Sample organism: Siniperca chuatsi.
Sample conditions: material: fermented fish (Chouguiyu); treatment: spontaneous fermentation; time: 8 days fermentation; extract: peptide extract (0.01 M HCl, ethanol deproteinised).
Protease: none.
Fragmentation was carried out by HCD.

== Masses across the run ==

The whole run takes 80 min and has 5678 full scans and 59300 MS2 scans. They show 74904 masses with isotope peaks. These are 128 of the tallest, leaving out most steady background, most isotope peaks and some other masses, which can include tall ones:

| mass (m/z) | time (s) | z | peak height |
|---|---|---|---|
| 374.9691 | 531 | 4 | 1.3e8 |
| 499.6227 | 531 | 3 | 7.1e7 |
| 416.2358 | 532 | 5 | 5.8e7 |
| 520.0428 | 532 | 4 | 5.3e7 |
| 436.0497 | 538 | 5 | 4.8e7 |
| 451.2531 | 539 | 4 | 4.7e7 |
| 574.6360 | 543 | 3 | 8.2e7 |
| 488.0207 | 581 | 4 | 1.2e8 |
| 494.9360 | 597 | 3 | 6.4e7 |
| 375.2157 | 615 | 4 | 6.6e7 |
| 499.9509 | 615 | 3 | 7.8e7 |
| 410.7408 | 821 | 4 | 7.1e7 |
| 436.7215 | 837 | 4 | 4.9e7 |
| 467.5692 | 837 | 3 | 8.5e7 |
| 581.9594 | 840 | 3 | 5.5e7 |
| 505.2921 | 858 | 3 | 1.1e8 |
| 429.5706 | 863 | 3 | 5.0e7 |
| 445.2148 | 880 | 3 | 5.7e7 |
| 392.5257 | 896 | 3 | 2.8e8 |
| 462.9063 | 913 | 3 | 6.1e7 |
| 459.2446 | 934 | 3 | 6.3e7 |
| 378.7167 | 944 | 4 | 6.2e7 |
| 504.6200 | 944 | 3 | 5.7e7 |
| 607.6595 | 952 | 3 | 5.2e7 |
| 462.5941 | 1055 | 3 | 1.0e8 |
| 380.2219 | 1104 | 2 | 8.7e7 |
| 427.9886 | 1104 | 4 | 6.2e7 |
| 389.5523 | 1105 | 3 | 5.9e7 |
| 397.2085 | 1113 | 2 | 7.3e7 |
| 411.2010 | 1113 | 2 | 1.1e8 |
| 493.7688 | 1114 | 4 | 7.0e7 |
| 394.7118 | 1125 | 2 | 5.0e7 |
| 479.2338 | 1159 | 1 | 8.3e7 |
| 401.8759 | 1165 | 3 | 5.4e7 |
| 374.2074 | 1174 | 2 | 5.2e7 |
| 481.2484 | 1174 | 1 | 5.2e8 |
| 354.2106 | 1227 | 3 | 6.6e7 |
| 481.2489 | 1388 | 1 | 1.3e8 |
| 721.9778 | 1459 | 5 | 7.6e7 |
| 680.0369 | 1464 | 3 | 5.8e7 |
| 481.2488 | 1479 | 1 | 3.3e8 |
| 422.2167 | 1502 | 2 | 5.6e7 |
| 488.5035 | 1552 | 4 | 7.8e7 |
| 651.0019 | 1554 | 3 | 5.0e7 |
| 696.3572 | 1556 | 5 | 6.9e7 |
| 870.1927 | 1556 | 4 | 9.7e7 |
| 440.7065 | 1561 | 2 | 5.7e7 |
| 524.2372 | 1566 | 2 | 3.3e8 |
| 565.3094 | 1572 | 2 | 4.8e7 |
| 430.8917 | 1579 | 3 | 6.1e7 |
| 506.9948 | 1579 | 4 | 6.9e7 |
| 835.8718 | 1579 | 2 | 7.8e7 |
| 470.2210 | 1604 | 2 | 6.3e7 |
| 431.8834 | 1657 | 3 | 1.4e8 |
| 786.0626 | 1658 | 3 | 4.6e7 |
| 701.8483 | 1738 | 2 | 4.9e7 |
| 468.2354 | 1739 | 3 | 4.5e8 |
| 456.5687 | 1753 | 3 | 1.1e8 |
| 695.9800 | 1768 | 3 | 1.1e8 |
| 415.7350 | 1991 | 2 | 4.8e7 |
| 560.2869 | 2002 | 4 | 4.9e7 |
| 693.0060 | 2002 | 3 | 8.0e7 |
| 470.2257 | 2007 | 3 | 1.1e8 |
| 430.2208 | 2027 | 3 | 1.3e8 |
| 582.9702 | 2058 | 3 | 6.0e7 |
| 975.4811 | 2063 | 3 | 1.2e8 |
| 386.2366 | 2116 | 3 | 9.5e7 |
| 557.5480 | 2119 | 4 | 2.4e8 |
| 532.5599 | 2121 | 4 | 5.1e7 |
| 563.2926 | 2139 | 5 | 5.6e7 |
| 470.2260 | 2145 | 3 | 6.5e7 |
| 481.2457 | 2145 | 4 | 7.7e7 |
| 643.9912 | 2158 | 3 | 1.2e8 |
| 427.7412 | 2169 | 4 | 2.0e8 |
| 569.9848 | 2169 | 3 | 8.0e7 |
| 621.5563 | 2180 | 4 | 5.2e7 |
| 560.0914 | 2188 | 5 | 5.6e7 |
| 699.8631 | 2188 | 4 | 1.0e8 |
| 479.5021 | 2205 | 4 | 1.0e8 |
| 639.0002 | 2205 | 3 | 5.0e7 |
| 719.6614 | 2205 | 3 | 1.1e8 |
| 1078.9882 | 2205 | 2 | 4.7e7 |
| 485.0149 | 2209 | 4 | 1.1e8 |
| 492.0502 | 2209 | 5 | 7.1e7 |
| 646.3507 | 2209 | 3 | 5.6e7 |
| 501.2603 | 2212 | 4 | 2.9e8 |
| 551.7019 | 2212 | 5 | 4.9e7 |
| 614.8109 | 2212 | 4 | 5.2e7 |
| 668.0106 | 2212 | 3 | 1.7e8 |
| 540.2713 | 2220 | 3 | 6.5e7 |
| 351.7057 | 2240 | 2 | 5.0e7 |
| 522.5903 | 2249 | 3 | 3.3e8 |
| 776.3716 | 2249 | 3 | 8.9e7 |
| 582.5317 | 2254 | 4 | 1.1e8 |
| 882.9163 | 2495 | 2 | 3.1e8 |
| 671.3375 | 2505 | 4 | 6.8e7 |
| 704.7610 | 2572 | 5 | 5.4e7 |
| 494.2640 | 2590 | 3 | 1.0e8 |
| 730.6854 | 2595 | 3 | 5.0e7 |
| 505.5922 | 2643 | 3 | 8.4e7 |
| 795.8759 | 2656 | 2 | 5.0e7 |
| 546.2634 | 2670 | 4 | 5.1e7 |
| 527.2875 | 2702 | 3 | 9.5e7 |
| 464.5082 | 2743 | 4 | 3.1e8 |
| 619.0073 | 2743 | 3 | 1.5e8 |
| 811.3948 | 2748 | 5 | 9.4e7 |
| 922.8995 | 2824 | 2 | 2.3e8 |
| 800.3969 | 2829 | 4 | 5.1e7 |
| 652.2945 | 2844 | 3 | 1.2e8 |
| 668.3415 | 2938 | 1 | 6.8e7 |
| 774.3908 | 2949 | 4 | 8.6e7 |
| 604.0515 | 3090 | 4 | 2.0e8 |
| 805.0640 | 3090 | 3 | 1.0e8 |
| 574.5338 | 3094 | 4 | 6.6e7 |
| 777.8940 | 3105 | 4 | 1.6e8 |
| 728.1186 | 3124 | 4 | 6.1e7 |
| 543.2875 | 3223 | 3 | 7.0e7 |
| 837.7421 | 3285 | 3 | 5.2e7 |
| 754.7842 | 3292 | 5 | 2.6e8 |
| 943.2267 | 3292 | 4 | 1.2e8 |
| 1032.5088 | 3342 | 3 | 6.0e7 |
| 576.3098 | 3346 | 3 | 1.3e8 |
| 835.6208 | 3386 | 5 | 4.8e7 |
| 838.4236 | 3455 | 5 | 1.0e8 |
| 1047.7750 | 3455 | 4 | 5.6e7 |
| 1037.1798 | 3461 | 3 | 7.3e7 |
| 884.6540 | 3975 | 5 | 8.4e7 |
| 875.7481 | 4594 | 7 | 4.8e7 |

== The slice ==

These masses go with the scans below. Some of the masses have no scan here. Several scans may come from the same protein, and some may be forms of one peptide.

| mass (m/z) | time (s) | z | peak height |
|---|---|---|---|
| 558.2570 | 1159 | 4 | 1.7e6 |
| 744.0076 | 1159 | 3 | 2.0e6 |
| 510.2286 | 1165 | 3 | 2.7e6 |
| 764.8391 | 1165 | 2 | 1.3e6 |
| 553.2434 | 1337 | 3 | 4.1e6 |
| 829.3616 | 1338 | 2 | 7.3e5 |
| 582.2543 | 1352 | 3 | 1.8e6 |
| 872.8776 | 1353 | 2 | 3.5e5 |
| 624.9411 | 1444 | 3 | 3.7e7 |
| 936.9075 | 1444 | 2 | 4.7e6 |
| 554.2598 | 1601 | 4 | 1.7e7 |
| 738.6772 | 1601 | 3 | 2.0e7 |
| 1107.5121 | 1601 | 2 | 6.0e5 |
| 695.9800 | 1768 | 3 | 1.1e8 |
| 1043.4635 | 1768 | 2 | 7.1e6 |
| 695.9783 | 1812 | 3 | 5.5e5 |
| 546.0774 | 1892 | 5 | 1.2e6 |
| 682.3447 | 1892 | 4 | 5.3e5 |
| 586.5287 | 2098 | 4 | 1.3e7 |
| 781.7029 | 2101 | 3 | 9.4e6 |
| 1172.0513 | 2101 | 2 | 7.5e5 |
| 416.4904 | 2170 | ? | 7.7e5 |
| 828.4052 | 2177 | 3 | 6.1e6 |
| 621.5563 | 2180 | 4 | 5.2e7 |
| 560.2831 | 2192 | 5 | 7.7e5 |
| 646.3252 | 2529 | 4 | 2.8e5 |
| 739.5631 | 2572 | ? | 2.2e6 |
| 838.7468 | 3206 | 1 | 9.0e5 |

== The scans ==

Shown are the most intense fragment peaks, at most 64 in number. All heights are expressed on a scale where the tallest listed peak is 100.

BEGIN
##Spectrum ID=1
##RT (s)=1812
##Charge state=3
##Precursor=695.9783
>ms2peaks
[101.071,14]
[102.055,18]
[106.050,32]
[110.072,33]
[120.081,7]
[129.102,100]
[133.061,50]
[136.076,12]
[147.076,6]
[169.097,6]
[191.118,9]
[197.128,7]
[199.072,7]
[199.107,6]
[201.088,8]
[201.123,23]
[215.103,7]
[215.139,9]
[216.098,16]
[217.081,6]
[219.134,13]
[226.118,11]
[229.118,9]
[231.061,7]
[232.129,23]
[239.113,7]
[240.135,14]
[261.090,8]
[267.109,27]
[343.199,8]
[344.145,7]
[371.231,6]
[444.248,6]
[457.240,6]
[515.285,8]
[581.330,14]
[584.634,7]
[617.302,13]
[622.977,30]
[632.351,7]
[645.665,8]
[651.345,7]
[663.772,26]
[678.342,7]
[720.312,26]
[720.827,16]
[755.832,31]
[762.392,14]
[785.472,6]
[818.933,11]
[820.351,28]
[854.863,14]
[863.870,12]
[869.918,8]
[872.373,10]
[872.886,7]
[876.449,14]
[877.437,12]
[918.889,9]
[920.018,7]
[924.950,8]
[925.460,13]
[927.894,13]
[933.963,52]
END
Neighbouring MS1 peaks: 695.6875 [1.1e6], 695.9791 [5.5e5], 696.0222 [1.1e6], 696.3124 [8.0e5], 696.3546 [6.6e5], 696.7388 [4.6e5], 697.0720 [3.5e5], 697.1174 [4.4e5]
ID: HEMEEAQERADIAESQVN - high, 90%
Source protein: Fast skeletal muscle myosin heavy chain isoform 3 (G0YU50, Siniperca chuatsi)
Explained peaks:
133.061: y1
110.072: H immonium
755.832: b13 2+
820.351: b14 2+
267.109: b2
663.772: b11 2+
720.312: b12 2+
232.129: y2
102.055: E immonium
854.863: b15-H2O 2+
101.071: Q immonium
927.894: b16 2+
863.870: b15 2+
918.889: b16-H2O 2+
239.113: a2
215.103: y2-NH3

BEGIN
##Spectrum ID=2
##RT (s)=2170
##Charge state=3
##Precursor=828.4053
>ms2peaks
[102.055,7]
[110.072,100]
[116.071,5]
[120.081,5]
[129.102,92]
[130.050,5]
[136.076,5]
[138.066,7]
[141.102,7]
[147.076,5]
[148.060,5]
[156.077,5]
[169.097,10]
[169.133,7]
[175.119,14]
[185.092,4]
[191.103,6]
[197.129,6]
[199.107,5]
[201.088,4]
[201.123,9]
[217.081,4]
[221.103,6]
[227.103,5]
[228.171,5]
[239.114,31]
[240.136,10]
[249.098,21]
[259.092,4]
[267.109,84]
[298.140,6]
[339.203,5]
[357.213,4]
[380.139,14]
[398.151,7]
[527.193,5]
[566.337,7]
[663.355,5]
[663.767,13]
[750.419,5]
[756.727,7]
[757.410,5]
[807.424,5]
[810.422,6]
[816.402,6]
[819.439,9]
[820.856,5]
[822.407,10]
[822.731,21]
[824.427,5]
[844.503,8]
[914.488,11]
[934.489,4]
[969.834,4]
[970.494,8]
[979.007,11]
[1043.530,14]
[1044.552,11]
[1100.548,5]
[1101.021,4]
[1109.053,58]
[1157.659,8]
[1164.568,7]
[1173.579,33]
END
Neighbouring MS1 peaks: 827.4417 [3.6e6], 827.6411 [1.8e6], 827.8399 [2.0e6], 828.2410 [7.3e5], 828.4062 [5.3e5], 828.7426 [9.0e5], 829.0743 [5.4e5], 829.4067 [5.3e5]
ID: HEMEEAQERADIAESQVNKLR - high, 90%
Source protein: Fast skeletal muscle myosin heavy chain isoform 3 (G0YU50, Siniperca chuatsi)
Explained peaks:
110.072: H immonium
267.109: b2
1109.053: y19 2+
1173.579: y20 2+
239.114: a2
822.731: precursor-NH3 3+
249.098: b2-H2O
1043.530: y18 2+
175.119: y1
380.139: b3-H2O
663.767: b11 2+
914.488: y16 2+
979.007: y17 2+
822.407: precursor-H2O 3+
970.494: y17-NH3 2+
1157.659: y10
844.503: y7
1164.568: y20-H2O 2+
398.151: b3
102.055: E immonium
750.419: y13 2+
527.193: b4
1100.548: y19-NH3 2+
663.355: y12-H2O 2+
259.092: internal-EE
201.088: internal-EA
217.081: internal-ES

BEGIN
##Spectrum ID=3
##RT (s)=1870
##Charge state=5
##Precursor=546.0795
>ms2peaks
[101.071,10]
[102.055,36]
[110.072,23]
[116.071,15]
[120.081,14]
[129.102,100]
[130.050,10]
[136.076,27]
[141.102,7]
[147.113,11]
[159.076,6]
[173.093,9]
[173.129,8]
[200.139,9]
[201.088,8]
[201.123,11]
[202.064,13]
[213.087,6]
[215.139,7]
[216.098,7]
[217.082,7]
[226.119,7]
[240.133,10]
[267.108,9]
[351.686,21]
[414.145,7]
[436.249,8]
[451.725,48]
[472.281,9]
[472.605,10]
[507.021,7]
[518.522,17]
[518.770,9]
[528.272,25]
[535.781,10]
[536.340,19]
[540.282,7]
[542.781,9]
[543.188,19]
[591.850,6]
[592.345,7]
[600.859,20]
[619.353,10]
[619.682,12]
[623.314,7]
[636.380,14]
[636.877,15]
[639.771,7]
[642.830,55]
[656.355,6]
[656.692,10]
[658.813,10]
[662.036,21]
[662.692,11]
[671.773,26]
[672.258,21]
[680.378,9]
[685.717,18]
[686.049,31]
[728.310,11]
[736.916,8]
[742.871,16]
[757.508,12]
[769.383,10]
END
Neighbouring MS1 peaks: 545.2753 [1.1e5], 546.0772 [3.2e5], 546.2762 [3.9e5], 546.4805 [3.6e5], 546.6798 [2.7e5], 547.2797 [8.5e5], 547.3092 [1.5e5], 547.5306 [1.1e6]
ID: HEM[+15.9949]EEAQERADIAESQVNKLRVK - very high, 99%
Source protein: Fast skeletal muscle myosin heavy chain isoform 3 (G0YU50, Siniperca chuatsi)
Explained peaks:
129.102: y1-H2O
102.055: E immonium
686.049: y18 3+ iso1
671.773: b11 2+
110.072: H immonium
662.036: y17 3+
600.859: y10 2+
536.340: y9 2+
543.188: b4
685.717: y18 3+
636.877: y11 2+ iso1
636.380: y11 2+
619.682: y16 3+ iso1
757.508: y6
147.113: y1
728.310: b12 2+
619.353: y16 3+
101.071: Q immonium
267.108: b2
414.145: b3
592.345: y10-NH3 2+
591.850: y10-H2O 2+

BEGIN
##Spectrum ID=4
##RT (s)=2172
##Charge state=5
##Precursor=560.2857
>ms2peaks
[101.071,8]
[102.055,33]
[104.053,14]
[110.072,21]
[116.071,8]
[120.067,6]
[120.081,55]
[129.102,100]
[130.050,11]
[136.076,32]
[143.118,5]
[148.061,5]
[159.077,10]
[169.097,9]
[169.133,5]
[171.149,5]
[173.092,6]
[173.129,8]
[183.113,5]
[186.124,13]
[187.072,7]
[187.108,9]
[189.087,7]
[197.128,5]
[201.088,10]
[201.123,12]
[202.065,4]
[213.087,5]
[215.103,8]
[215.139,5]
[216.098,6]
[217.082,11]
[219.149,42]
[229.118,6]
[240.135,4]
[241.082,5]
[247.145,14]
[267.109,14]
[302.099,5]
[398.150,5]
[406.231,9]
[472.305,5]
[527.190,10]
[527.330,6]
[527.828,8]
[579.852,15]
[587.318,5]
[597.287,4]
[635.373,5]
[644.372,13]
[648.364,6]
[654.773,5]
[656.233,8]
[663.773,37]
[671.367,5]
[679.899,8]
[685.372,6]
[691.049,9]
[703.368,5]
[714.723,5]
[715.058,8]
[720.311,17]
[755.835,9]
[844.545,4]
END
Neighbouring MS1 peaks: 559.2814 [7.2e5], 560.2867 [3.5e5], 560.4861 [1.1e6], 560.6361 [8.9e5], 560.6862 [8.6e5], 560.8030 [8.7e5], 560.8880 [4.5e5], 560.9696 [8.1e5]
Against scan 2, the neutral mass is about 314.20 Da heavier. Shared peaks include scan 2's b2, b3, b4 and b11 2+.
ID: HEMEEAQERADIAESQVNKLRVKS - very high, 99%
Source protein: Fast skeletal muscle myosin heavy chain isoform 3 (G0YU50, Siniperca chuatsi)
Explained peaks:
663.773: b11 2+
102.055: E immonium
110.072: H immonium
720.311: b12 2+
579.852: y10 2+
267.109: b2
104.053: M immonium
644.372: y11 2+
527.190: b4
691.049: y18 3+
755.835: b13 2+
715.058: y19 3+ iso1
101.071: Q immonium
656.233: b5
527.828: y9-NH3 2+
679.899: y12 2+
527.330: y9-H2O 2+
648.364: y17 3+
635.373: y11-H2O 2+
671.367: y12-NH3 2+
398.150: b3
654.773: b11-H2O 2+
714.723: y19 3+
472.305: y8 2+
844.545: y7

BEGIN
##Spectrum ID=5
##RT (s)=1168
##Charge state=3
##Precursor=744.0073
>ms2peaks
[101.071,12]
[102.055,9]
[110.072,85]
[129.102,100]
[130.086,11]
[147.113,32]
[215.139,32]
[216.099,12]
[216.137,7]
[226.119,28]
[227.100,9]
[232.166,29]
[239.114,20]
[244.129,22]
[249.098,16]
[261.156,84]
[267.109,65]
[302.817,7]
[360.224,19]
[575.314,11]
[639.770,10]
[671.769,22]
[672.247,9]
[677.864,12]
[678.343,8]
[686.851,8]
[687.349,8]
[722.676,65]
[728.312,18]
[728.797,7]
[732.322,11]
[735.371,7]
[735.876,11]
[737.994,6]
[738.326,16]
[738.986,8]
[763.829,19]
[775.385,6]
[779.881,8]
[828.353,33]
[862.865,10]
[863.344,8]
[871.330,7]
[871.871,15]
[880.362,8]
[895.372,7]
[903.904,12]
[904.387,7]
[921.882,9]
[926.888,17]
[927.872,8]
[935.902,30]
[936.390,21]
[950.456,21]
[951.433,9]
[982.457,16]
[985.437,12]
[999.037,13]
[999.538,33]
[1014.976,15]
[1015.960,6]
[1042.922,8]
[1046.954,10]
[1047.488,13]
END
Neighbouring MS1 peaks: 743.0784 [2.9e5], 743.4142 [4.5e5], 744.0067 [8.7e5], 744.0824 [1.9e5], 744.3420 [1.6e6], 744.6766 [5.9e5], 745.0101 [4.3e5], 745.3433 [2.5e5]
Relative to scan 3, the neutral mass is about 496.36 Da lighter. Shared peaks include scan 3's b2, b11 2+, b12 2+ and y1.
ID: HEM[+15.9949]EEAQERADIAESQVNK - very high, 99%
Source protein: Fast skeletal muscle myosin heavy chain isoform 3 (G0YU50, Siniperca chuatsi)
Explained peaks:
129.102: y1-H2O
110.072: H immonium
261.156: y2
722.676: precursor-CH4SO 3+
267.109: b2
828.353: b14 2+
147.113: y1
935.902: b16 2+
244.129: y2-NH3
671.769: b11 2+
950.456: y17-CH4SO 2+
239.114: a2
763.829: b13 2+
360.224: y3
728.312: b12 2+
926.888: b16-H2O 2+
249.098: b2-H2O
738.326: precursor-NH3 3+
982.457: y17 2+
871.871: b15 2+
216.099: internal-SQ
985.437: b17 2+
101.071: Q immonium
575.314: y5
735.876: y13-H2O 2+ iso1
130.086: y1-NH3
862.865: b15-H2O 2+
102.055: E immonium
863.344: b15-NH3 2+
871.330: b7
735.371: y13-H2O 2+
737.994: precursor-H2O 3+

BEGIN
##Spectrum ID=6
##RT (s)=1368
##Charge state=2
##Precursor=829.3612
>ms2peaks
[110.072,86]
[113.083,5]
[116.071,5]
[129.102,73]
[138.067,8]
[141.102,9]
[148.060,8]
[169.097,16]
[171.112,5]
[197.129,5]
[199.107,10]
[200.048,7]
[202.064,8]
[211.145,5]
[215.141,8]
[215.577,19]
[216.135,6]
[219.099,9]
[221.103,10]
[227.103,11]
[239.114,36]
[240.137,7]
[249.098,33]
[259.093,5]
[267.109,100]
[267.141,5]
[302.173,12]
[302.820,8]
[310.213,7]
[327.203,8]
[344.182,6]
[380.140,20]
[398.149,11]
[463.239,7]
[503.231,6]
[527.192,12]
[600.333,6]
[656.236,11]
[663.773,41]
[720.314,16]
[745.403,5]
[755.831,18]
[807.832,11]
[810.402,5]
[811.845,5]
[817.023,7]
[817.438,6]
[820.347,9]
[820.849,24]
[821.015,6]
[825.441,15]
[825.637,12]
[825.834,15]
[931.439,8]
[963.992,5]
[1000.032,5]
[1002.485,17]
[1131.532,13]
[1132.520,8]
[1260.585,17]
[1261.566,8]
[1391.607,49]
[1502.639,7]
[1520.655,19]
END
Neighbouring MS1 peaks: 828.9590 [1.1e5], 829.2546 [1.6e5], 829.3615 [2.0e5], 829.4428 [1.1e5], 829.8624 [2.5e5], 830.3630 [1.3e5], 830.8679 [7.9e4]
Compared with scan 1, this peptide measures about 428.21 Da lighter. The peaks in common include scan 1's b2, b11 2+, b12 2+ and b13 2+.
ID: HEMEEAQERADIAE - very high, 99%
Source protein: Fast skeletal muscle myosin heavy chain isoform 3 (G0YU50, Siniperca chuatsi)
Explained peaks:
267.109: b2
110.072: H immonium
1391.607: y12
663.773: b11 2+
239.114: a2
249.098: b2-H2O
820.849: precursor-NH3 2+
380.140: b3-H2O
1520.655: y13
755.831: b13 2+
1002.485: y9
1260.585: y11
720.314: b12 2+
1131.532: y10
527.192: b4
656.236: b5
398.149: b3
820.347: precursor-H2O 2+
219.099: y2
148.060: y1
931.439: y8
1502.639: y13-H2O
259.093: internal-EE

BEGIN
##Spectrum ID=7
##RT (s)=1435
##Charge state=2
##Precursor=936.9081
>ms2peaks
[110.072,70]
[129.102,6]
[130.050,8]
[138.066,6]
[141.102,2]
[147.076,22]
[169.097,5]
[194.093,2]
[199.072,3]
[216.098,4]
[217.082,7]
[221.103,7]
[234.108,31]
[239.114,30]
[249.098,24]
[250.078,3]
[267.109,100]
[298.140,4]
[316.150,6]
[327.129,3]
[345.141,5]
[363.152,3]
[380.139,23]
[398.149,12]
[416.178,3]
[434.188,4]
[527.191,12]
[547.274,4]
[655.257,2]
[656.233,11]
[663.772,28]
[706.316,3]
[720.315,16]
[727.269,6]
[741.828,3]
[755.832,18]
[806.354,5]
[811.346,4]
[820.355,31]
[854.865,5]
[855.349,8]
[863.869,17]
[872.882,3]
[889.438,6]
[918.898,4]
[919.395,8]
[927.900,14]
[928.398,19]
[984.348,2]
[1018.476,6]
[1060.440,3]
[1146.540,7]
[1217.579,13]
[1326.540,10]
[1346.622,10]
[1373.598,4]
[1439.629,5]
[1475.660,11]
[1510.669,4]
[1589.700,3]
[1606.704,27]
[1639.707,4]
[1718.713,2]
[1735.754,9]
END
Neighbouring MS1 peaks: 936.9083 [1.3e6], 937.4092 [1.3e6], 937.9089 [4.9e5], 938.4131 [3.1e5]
Compared with scan 1, the neutral mass is about 213.11 Da lighter. Shared peaks include that scan's b2, b11 2+, b12 2+, b13 2+, b14 2+ and b15 2+.
ID: HEMEEAQERADIAESQ - very high, 99%
Source protein: Fast skeletal muscle myosin heavy chain isoform 3 (G0YU50, Siniperca chuatsi)
Explained peaks:
267.109: b2
110.072: H immonium
234.108: y2
820.355: b14 2+
239.114: a2
663.772: b11 2+
1606.704: y14
249.098: b2-H2O
380.139: b3-H2O
147.076: y1
928.398: precursor-NH3 2+
755.832: b13 2+
863.869: b15 2+
720.315: b12 2+
927.900: precursor-H2O 2+
1217.579: y11
527.191: b4
398.149: b3
656.233: b5
1475.660: y13
1326.540: b11
1346.622: y12
1735.754: y15
855.349: b15-NH3 2+
130.050: y1-NH3
217.082: y2-NH3
1146.540: y10
889.438: y8
1018.476: y9
727.269: b6
854.865: b15-H2O 2+
345.141: y3-H2O
1439.629: b12
434.188: y4
1639.707: b14
811.346: b14-H2O 2+
547.274: y5
1510.669: b13
216.098: y2-H2O
416.178: y4-H2O
363.152: y3
1718.713: y15-NH3
655.257: b11-NH3 2+

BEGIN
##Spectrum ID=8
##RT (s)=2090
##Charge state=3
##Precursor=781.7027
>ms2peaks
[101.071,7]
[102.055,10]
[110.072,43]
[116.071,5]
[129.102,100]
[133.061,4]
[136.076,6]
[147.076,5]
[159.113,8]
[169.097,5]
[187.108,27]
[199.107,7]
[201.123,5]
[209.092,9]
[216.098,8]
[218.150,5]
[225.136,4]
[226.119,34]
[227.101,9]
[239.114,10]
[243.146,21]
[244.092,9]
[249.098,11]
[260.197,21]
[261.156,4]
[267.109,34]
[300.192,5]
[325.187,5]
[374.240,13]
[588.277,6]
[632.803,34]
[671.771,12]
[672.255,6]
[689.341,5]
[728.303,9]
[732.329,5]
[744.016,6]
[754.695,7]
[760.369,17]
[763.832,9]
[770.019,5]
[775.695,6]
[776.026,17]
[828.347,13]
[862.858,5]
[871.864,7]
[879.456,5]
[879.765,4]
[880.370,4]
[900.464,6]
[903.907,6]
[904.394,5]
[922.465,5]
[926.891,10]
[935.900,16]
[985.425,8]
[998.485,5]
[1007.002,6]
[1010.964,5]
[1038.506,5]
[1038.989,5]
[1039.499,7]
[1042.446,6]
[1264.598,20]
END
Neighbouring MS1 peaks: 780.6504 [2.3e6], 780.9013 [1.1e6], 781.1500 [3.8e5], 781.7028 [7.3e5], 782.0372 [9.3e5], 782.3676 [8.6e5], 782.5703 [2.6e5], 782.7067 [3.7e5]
Against scan 5, this peptide measures about 113.09 Da heavier. Recurring here: scan 5's b2, b11 2+, b12 2+, b13 2+, b14 2+, b15 2+, b16 2+ and b17 2+. Moved by the same mass, divided by the ion's charge: that scan's y1 to 260.197 (y2 here), y2 to 374.240 (y3 here), y17 2+ to 1038.989 (y18 2+ here).
ID: HEM[+15.9949]EEAQERADIAESQVNKL - high, 90%
Source protein: Fast skeletal muscle myosin heavy chain isoform 3 (G0YU50, Siniperca chuatsi)
Explained peaks:
110.072: H immonium
267.109: b2
260.197: y2
760.369: precursor-CH4SO 3+
776.026: precursor-NH3 3+
935.900: b16 2+
828.347: b14 2+
374.240: y3
671.771: b11 2+
249.098: b2-H2O
239.114: a2
926.891: b16-H2O 2+
102.055: E immonium
763.832: b13 2+
728.303: b12 2+
985.425: b17 2+
101.071: Q immonium
871.864: b15 2+
1039.499: y18 2+ iso1
775.695: precursor-H2O 3+
1042.446: b18 2+
1038.989: y18 2+
862.858: b15-H2O 2+

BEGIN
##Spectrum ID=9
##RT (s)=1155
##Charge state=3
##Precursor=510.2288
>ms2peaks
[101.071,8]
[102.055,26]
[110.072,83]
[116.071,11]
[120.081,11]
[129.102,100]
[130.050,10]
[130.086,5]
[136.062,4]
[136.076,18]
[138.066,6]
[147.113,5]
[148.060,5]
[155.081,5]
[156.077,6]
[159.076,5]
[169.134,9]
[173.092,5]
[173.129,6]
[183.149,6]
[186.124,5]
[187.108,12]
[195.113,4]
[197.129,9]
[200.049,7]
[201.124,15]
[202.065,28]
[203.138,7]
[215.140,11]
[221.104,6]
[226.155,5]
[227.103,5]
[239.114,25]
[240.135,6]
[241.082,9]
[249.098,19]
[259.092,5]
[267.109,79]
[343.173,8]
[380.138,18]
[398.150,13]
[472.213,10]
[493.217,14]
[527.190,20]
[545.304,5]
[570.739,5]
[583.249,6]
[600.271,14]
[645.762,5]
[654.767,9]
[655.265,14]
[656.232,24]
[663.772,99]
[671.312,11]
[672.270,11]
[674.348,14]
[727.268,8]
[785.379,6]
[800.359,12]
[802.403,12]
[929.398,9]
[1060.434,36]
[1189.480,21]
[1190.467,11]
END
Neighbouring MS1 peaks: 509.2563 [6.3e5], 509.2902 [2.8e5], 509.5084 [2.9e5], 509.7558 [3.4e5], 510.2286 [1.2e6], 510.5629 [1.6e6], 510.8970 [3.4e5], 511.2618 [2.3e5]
Compared with scan 6, the neutral mass is about 129.04 Da lighter. Shared peaks include that scan's b2, b3, b4, b5 and b11 2+. Moved by the same mass: that scan's y8 to 802.403 (y7 here).
ID: HEMEEAQERADIA - very high, 99%
Source protein: Fast skeletal muscle myosin heavy chain isoform 3 (G0YU50, Siniperca chuatsi)
Explained peaks:
663.772: b11 2+
110.072: H immonium
267.109: b2
102.055: E immonium
239.114: a2
656.232: b5
527.190: b4
249.098: b2-H2O
380.138: b3-H2O
674.348: y6
655.265: b11-NH3 2+
398.150: b3
802.403: y7
472.213: internal-ERAD
654.767: b11-H2O 2+
241.082: internal-EE-H2O
101.071: Q immonium
727.268: b6
343.173: internal-RAD
203.138: y2
785.379: y7-NH3
545.304: y5
259.092: internal-EE
570.739: b9 2+

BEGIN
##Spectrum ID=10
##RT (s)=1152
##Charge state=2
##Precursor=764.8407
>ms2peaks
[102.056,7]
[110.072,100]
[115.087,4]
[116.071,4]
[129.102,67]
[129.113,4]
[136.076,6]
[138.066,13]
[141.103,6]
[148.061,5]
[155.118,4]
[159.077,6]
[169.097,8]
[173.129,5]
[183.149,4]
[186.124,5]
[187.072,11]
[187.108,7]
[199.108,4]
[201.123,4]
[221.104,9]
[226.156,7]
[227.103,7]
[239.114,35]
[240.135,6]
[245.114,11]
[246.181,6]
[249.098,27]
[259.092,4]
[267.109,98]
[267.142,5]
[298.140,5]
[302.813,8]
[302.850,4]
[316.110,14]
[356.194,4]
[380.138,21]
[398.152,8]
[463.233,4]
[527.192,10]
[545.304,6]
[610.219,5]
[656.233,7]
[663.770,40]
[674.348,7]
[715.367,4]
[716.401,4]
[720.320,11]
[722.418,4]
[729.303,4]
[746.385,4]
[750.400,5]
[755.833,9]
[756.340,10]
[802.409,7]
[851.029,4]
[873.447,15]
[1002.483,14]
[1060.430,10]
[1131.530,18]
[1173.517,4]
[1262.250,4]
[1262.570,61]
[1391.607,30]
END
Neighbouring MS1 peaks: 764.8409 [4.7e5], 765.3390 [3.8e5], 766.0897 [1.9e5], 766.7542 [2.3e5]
The same neutral mass as scan 9, in a different charge state and at about the same time. Recurring here: scan 9's b2, b3, b4, b5, b11 2+, y5, y6 and y7.
ID: HEMEEAQERADIA - very high, 99%
Source protein: Fast skeletal muscle myosin heavy chain isoform 3 (G0YU50, Siniperca chuatsi)
Explained peaks:
110.072: H immonium
267.109: b2
1262.570: y11
663.770: b11 2+
239.114: a2
1391.607: y12
249.098: b2-H2O
380.138: b3-H2O
1131.530: y10
873.447: y8
1002.483: y9
720.320: b12 2+
187.072: internal-AD
527.192: b4
756.340: precursor-H2O 2+ iso1
755.833: precursor-H2O 2+
398.152: b3
102.056: E immonium
674.348: y6
802.409: y7
656.233: b5
159.077: internal-AD-CO
545.304: y5
129.113: R immonium
259.092: internal-EE

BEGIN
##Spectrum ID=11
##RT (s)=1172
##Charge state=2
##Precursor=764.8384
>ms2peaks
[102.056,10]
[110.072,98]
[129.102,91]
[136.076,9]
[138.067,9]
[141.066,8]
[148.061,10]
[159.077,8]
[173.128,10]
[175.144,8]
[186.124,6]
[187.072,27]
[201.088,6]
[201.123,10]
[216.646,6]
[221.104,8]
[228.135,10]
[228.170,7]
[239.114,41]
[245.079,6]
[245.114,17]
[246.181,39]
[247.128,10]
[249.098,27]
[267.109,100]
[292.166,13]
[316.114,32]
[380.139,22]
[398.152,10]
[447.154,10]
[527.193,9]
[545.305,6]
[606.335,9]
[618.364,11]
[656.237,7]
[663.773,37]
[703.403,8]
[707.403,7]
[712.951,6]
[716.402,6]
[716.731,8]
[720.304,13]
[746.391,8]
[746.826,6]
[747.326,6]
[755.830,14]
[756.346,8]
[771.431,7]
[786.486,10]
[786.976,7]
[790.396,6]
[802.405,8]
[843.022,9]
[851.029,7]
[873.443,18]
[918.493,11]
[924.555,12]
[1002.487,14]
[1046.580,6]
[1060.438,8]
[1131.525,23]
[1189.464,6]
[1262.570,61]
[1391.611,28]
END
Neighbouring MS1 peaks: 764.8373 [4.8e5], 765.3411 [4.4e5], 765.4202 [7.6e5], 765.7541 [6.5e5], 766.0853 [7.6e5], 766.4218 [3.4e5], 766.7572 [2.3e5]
The same neutral mass as scan 9, at another charge and at about the same time. The peaks in common include scan 9's b2, b3, b4, b5, b11 2+, y5 and y7.
ID: HEMEEAQERADIA - very high, 99%
Source protein: Fast skeletal muscle myosin heavy chain isoform 3 (G0YU50, Siniperca chuatsi)
Explained peaks:
267.109: b2
110.072: H immonium
1262.570: y11
239.114: a2
663.773: b11 2+
1391.611: y12
249.098: b2-H2O
1131.525: y10
380.139: b3-H2O
873.443: y8
1002.487: y9
755.830: precursor-H2O 2+
102.056: E immonium
398.152: b3
527.193: b4
802.405: y7
656.237: b5
545.305: y5
201.088: internal-EA
Further peaks fit a co-eluting peptide: ADEMYLKGKLVKKEGGKATVE/3 at m/z 765.42, with y1 148.061, b2 187.072, y2 247.128, b3 316.114, b4 447.154, y8 790.396, y9 918.493, y10 1046.580

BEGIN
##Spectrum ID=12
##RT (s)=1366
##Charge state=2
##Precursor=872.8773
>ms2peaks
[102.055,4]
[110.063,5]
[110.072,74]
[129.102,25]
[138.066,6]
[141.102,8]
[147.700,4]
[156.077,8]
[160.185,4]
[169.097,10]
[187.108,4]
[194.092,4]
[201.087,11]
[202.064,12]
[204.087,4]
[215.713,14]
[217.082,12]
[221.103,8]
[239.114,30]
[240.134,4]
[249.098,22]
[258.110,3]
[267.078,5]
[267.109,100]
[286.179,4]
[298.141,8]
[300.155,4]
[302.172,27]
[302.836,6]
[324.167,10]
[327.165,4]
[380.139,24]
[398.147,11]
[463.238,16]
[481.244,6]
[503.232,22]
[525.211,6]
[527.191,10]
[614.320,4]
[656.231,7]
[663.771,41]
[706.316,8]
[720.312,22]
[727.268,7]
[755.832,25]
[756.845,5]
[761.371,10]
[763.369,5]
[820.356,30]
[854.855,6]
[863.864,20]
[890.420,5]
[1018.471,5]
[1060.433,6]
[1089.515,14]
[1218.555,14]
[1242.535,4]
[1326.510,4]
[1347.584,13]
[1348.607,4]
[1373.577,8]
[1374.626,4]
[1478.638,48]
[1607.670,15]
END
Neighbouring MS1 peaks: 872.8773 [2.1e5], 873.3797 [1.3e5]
Compared with scan 6, this peptide measures about 87.03 Da heavier. The peaks in common include that scan's b2, b3, b4, b5, b11 2+, b12 2+ and b13 2+. Shifted by that mass: that scan's y8 to 1018.471 (y9 here), y9 to 1089.515 (y10 here), y10 to 1218.555 (y11 here), y12 to 1478.638 (y13 here), y13 to 1607.670 (y14 here).
ID: HEMEEAQERADIAES - very high, 99%
Source protein: Fast skeletal muscle myosin heavy chain isoform 3 (G0YU50, Siniperca chuatsi)
Explained peaks:
267.109: b2
110.072: H immonium
1478.638: y13
663.771: b11 2+
239.114: a2
820.356: b14 2+
755.832: b13 2+
380.139: b3-H2O
249.098: b2-H2O
720.312: b12 2+
863.864: precursor-H2O 2+
1607.670: y14
1218.555: y11
1089.515: y10
1347.584: y12
217.082: y2-H2O
201.087: internal-EA
398.147: b3
527.191: b4
761.371: y7
656.231: b5
727.268: b6
890.420: y8
1018.471: y9
102.055: E immonium
300.155: internal-ADI
258.110: internal-QE

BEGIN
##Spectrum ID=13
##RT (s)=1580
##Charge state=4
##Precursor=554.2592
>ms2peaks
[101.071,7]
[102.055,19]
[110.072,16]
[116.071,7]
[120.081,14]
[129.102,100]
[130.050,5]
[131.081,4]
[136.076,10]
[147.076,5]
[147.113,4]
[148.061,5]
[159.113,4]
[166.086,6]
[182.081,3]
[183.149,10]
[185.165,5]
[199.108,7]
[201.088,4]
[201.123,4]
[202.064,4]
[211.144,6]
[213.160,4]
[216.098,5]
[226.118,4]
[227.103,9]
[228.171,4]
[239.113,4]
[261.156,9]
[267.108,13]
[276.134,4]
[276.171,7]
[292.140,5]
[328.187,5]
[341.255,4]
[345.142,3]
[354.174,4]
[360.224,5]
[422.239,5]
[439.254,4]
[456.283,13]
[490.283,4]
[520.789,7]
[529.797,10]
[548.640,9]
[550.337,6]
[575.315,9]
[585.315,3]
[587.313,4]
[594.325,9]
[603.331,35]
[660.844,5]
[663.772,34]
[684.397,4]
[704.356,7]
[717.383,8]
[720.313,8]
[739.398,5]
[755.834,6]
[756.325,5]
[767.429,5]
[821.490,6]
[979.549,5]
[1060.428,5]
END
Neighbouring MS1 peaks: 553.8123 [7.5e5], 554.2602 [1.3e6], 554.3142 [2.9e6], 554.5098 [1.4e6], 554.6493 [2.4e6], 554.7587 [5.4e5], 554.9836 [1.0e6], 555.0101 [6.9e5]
Against scan 5, this peptide measures about 15.99 Da lighter. Shared peaks include that scan's b2, y1, y2, y3 and y5. Shifted by that mass, divided by the ion's charge: that scan's b11 2+ to 663.772, b12 2+ to 720.313, b13 2+ to 755.834.
ID: HEMEEAQERADIAESQVNK - high, 90%
Source protein: Fast skeletal muscle myosin heavy chain isoform 3 (G0YU50, Siniperca chuatsi)
Explained peaks:
129.102: y1-H2O
663.772: b11 2+
102.055: E immonium
110.072: H immonium
267.108: b2
261.156: y2
575.315: y5
720.313: b12 2+
704.356: y6
101.071: Q immonium
755.834: b13 2+
360.224: y3
147.113: y1
131.081: y2 2+
239.113: a2
345.142: internal-ESQ

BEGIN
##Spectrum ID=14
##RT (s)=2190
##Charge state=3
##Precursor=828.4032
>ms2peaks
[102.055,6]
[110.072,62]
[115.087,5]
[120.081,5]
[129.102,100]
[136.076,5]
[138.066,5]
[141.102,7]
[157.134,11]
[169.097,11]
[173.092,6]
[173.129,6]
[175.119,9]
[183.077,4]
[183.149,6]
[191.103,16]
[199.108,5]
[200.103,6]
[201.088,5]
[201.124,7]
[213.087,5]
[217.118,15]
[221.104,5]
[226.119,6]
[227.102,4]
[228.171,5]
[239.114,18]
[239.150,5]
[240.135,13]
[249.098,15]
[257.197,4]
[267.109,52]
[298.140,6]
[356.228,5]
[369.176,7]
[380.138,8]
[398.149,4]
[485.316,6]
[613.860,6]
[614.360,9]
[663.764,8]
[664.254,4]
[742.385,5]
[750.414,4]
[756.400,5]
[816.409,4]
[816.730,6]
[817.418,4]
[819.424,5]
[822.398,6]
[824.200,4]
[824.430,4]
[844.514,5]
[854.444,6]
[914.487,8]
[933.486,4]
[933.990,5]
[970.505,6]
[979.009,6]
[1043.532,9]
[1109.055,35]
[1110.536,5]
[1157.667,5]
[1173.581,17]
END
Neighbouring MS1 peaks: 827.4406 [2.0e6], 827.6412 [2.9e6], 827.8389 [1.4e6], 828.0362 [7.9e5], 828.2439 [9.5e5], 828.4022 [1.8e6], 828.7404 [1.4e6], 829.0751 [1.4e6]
Same precursor as scan 2 and at about the same time. The peaks in common include scan 2's y1, y10, y13 2+, y16 2+, y17 2+, y18 2+, y19 2+ and y20 2+.
ID: HEMEEAQERADIAESQVNKLR - high, 90%
Source protein: Fast skeletal muscle myosin heavy chain isoform 3 (G0YU50, Siniperca chuatsi)
Explained peaks:
110.072: H immonium
267.109: b2
1109.055: y19 2+
239.114: a2
1173.581: y20 2+
249.098: b2-H2O
175.119: y1
1043.532: y18 2+
380.138: b3-H2O
914.487: y16 2+
979.009: y17 2+
822.398: precursor-H2O 3+
970.505: y17-NH3 2+
102.055: E immonium
173.092: internal-EA-CO
200.103: internal-AQ
201.088: internal-EA
1157.667: y10
356.228: internal-NKL
398.149: b3
183.077: internal-EA-H2O
750.414: y13 2+

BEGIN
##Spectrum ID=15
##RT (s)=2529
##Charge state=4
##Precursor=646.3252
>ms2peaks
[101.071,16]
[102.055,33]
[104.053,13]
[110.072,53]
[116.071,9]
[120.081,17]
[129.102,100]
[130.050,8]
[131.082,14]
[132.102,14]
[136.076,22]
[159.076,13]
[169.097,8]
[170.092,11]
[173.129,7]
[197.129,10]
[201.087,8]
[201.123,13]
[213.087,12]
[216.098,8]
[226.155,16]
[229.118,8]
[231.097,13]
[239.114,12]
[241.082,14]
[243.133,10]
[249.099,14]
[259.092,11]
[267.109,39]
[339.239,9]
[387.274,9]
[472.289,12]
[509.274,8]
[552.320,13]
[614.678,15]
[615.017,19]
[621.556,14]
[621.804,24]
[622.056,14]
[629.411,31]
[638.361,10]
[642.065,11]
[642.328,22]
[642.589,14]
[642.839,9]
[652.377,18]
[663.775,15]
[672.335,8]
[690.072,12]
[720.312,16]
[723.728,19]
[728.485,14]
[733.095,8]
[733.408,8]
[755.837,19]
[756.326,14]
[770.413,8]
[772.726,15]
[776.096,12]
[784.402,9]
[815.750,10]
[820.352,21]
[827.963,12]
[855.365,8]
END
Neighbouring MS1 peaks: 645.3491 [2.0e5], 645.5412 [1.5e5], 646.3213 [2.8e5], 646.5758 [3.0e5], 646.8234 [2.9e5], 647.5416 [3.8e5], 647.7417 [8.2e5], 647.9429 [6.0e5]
Against scan 4, this peptide measures about 215.12 Da lighter. The peaks in common include that scan's b2, b11 2+, b12 2+ and b13 2+. Moved by the same mass, divided by the ion's charge: scan 4's y7 to 629.411 (y5 here), y10 2+ to 472.289 (y8 2+ here).
ID: HEMEEAQERADIAESQVNKLRV - high, 90%
Source protein: Fast skeletal muscle myosin heavy chain isoform 3 (G0YU50, Siniperca chuatsi)
Explained peaks:
110.072: H immonium
267.109: b2
102.055: E immonium
629.411: y5
820.352: b14 2+
755.837: b13 2+
720.312: b12 2+
101.071: Q immonium
663.775: b11 2+
772.726: y20 3+
249.099: b2-H2O
728.485: y6
104.053: M immonium
239.114: a2
472.289: y8 2+
642.065: precursor-NH3 4+
815.750: y21 3+
387.274: y3
855.365: b15-NH3 2+

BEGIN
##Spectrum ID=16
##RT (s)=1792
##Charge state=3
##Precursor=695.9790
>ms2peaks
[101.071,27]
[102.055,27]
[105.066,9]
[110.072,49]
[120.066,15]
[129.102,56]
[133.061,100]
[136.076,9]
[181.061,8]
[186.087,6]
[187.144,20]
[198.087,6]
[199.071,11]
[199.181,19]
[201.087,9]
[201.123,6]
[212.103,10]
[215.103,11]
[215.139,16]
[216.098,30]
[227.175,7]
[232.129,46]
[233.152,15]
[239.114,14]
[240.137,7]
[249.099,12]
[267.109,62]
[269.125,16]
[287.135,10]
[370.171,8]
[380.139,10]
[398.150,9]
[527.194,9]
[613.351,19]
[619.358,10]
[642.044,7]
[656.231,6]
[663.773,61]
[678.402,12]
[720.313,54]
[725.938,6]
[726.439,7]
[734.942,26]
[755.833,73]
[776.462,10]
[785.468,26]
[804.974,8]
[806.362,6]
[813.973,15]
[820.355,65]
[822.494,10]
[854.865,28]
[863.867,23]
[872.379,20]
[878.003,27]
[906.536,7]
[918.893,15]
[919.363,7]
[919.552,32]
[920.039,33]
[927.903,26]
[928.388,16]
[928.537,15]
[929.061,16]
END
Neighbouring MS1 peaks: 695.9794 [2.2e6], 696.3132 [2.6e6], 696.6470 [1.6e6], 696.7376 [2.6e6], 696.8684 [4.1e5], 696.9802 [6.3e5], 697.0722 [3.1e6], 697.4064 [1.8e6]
The same precursor as scan 1 and at about the same time. Recurring here: that scan's b11 2+, b12 2+, b13 2+, b14 2+, b15 2+, b16 2+, y1 and y2.
ID: HEMEEAQERADIAESQVN - very high, 99%
Source protein: Fast skeletal muscle myosin heavy chain isoform 3 (G0YU50, Siniperca chuatsi)
Explained peaks:
133.061: y1
755.833: b13 2+
820.355: b14 2+
267.109: b2
663.773: b11 2+
720.313: b12 2+
110.072: H immonium
232.129: y2
216.098: internal-SQ
854.865: b15-H2O 2+
101.071: Q immonium
102.055: E immonium
927.903: b16 2+
863.867: b15 2+
918.893: b16-H2O 2+
239.114: a2
249.099: b2-H2O
215.103: y2-NH3
380.139: b3-H2O
201.087: internal-EA
527.194: b4
398.150: b3
656.231: b5
198.087: internal-SQ-H2O

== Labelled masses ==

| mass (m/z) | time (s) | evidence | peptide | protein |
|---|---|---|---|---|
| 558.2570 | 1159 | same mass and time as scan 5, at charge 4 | HEM[+15.9949]EEAQERADIAESQVNK | Fast skeletal muscle myosin heavy chain isoform 3 (G0YU50) |
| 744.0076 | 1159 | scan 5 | HEM[+15.9949]EEAQERADIAESQVNK | Fast skeletal muscle myosin heavy chain isoform 3 (G0YU50) |
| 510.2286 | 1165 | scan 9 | HEMEEAQERADIA | Fast skeletal muscle myosin heavy chain isoform 3 (G0YU50) |
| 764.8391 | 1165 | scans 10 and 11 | HEMEEAQERADIA | Fast skeletal muscle myosin heavy chain isoform 3 (G0YU50) |
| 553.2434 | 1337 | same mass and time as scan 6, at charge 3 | HEMEEAQERADIAE | Fast skeletal muscle myosin heavy chain isoform 3 (G0YU50) |
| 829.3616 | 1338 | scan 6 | HEMEEAQERADIAE | Fast skeletal muscle myosin heavy chain isoform 3 (G0YU50) |
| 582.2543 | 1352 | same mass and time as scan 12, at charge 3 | HEMEEAQERADIAES | Fast skeletal muscle myosin heavy chain isoform 3 (G0YU50) |
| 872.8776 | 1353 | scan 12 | HEMEEAQERADIAES | Fast skeletal muscle myosin heavy chain isoform 3 (G0YU50) |
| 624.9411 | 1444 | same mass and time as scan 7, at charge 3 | HEMEEAQERADIAESQ | Fast skeletal muscle myosin heavy chain isoform 3 (G0YU50) |
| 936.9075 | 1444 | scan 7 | HEMEEAQERADIAESQ | Fast skeletal muscle myosin heavy chain isoform 3 (G0YU50) |
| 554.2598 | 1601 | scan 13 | HEMEEAQERADIAESQVNK | Fast skeletal muscle myosin heavy chain isoform 3 (G0YU50) |
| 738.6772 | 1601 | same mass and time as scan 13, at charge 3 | HEMEEAQERADIAESQVNK | Fast skeletal muscle myosin heavy chain isoform 3 (G0YU50) |
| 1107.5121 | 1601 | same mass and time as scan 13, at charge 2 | HEMEEAQERADIAESQVNK | Fast skeletal muscle myosin heavy chain isoform 3 (G0YU50) |
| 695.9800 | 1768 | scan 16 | HEMEEAQERADIAESQVN | Fast skeletal muscle myosin heavy chain isoform 3 (G0YU50) |
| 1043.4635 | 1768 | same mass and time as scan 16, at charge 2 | HEMEEAQERADIAESQVN | Fast skeletal muscle myosin heavy chain isoform 3 (G0YU50) |
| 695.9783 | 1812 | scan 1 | HEMEEAQERADIAESQVN | Fast skeletal muscle myosin heavy chain isoform 3 (G0YU50) |
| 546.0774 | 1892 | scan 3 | HEM[+15.9949]EEAQERADIAESQVNKLRVK | Fast skeletal muscle myosin heavy chain isoform 3 (G0YU50) |
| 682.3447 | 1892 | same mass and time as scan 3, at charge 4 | HEM[+15.9949]EEAQERADIAESQVNKLRVK | Fast skeletal muscle myosin heavy chain isoform 3 (G0YU50) |
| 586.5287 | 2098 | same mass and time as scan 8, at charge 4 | HEM[+15.9949]EEAQERADIAESQVNKL | Fast skeletal muscle myosin heavy chain isoform 3 (G0YU50) |
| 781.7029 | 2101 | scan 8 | HEM[+15.9949]EEAQERADIAESQVNKL | Fast skeletal muscle myosin heavy chain isoform 3 (G0YU50) |
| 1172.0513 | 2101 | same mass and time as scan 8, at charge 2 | HEM[+15.9949]EEAQERADIAESQVNKL | Fast skeletal muscle myosin heavy chain isoform 3 (G0YU50) |
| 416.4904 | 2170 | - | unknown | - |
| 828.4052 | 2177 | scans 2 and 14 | HEMEEAQERADIAESQVNKLR | Fast skeletal muscle myosin heavy chain isoform 3 (G0YU50) |
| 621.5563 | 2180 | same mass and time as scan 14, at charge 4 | HEMEEAQERADIAESQVNKLR | Fast skeletal muscle myosin heavy chain isoform 3 (G0YU50) |
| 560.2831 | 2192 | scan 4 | HEMEEAQERADIAESQVNKLRVKS | Fast skeletal muscle myosin heavy chain isoform 3 (G0YU50) |
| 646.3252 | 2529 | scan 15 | HEMEEAQERADIAESQVNKLRV | Fast skeletal muscle myosin heavy chain isoform 3 (G0YU50) |
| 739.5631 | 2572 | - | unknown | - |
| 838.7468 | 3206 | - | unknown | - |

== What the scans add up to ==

- Scans 1, 2, 3, 4, 5, 6, 7, 8, 9, 10, 11, 12, 13, 14, 15 and 16: 11 peptides of Fast skeletal muscle myosin heavy chain isoform 3 (G0YU50, Siniperca chuatsi). These scans cover residues 1904-1927 of its 1937 residues.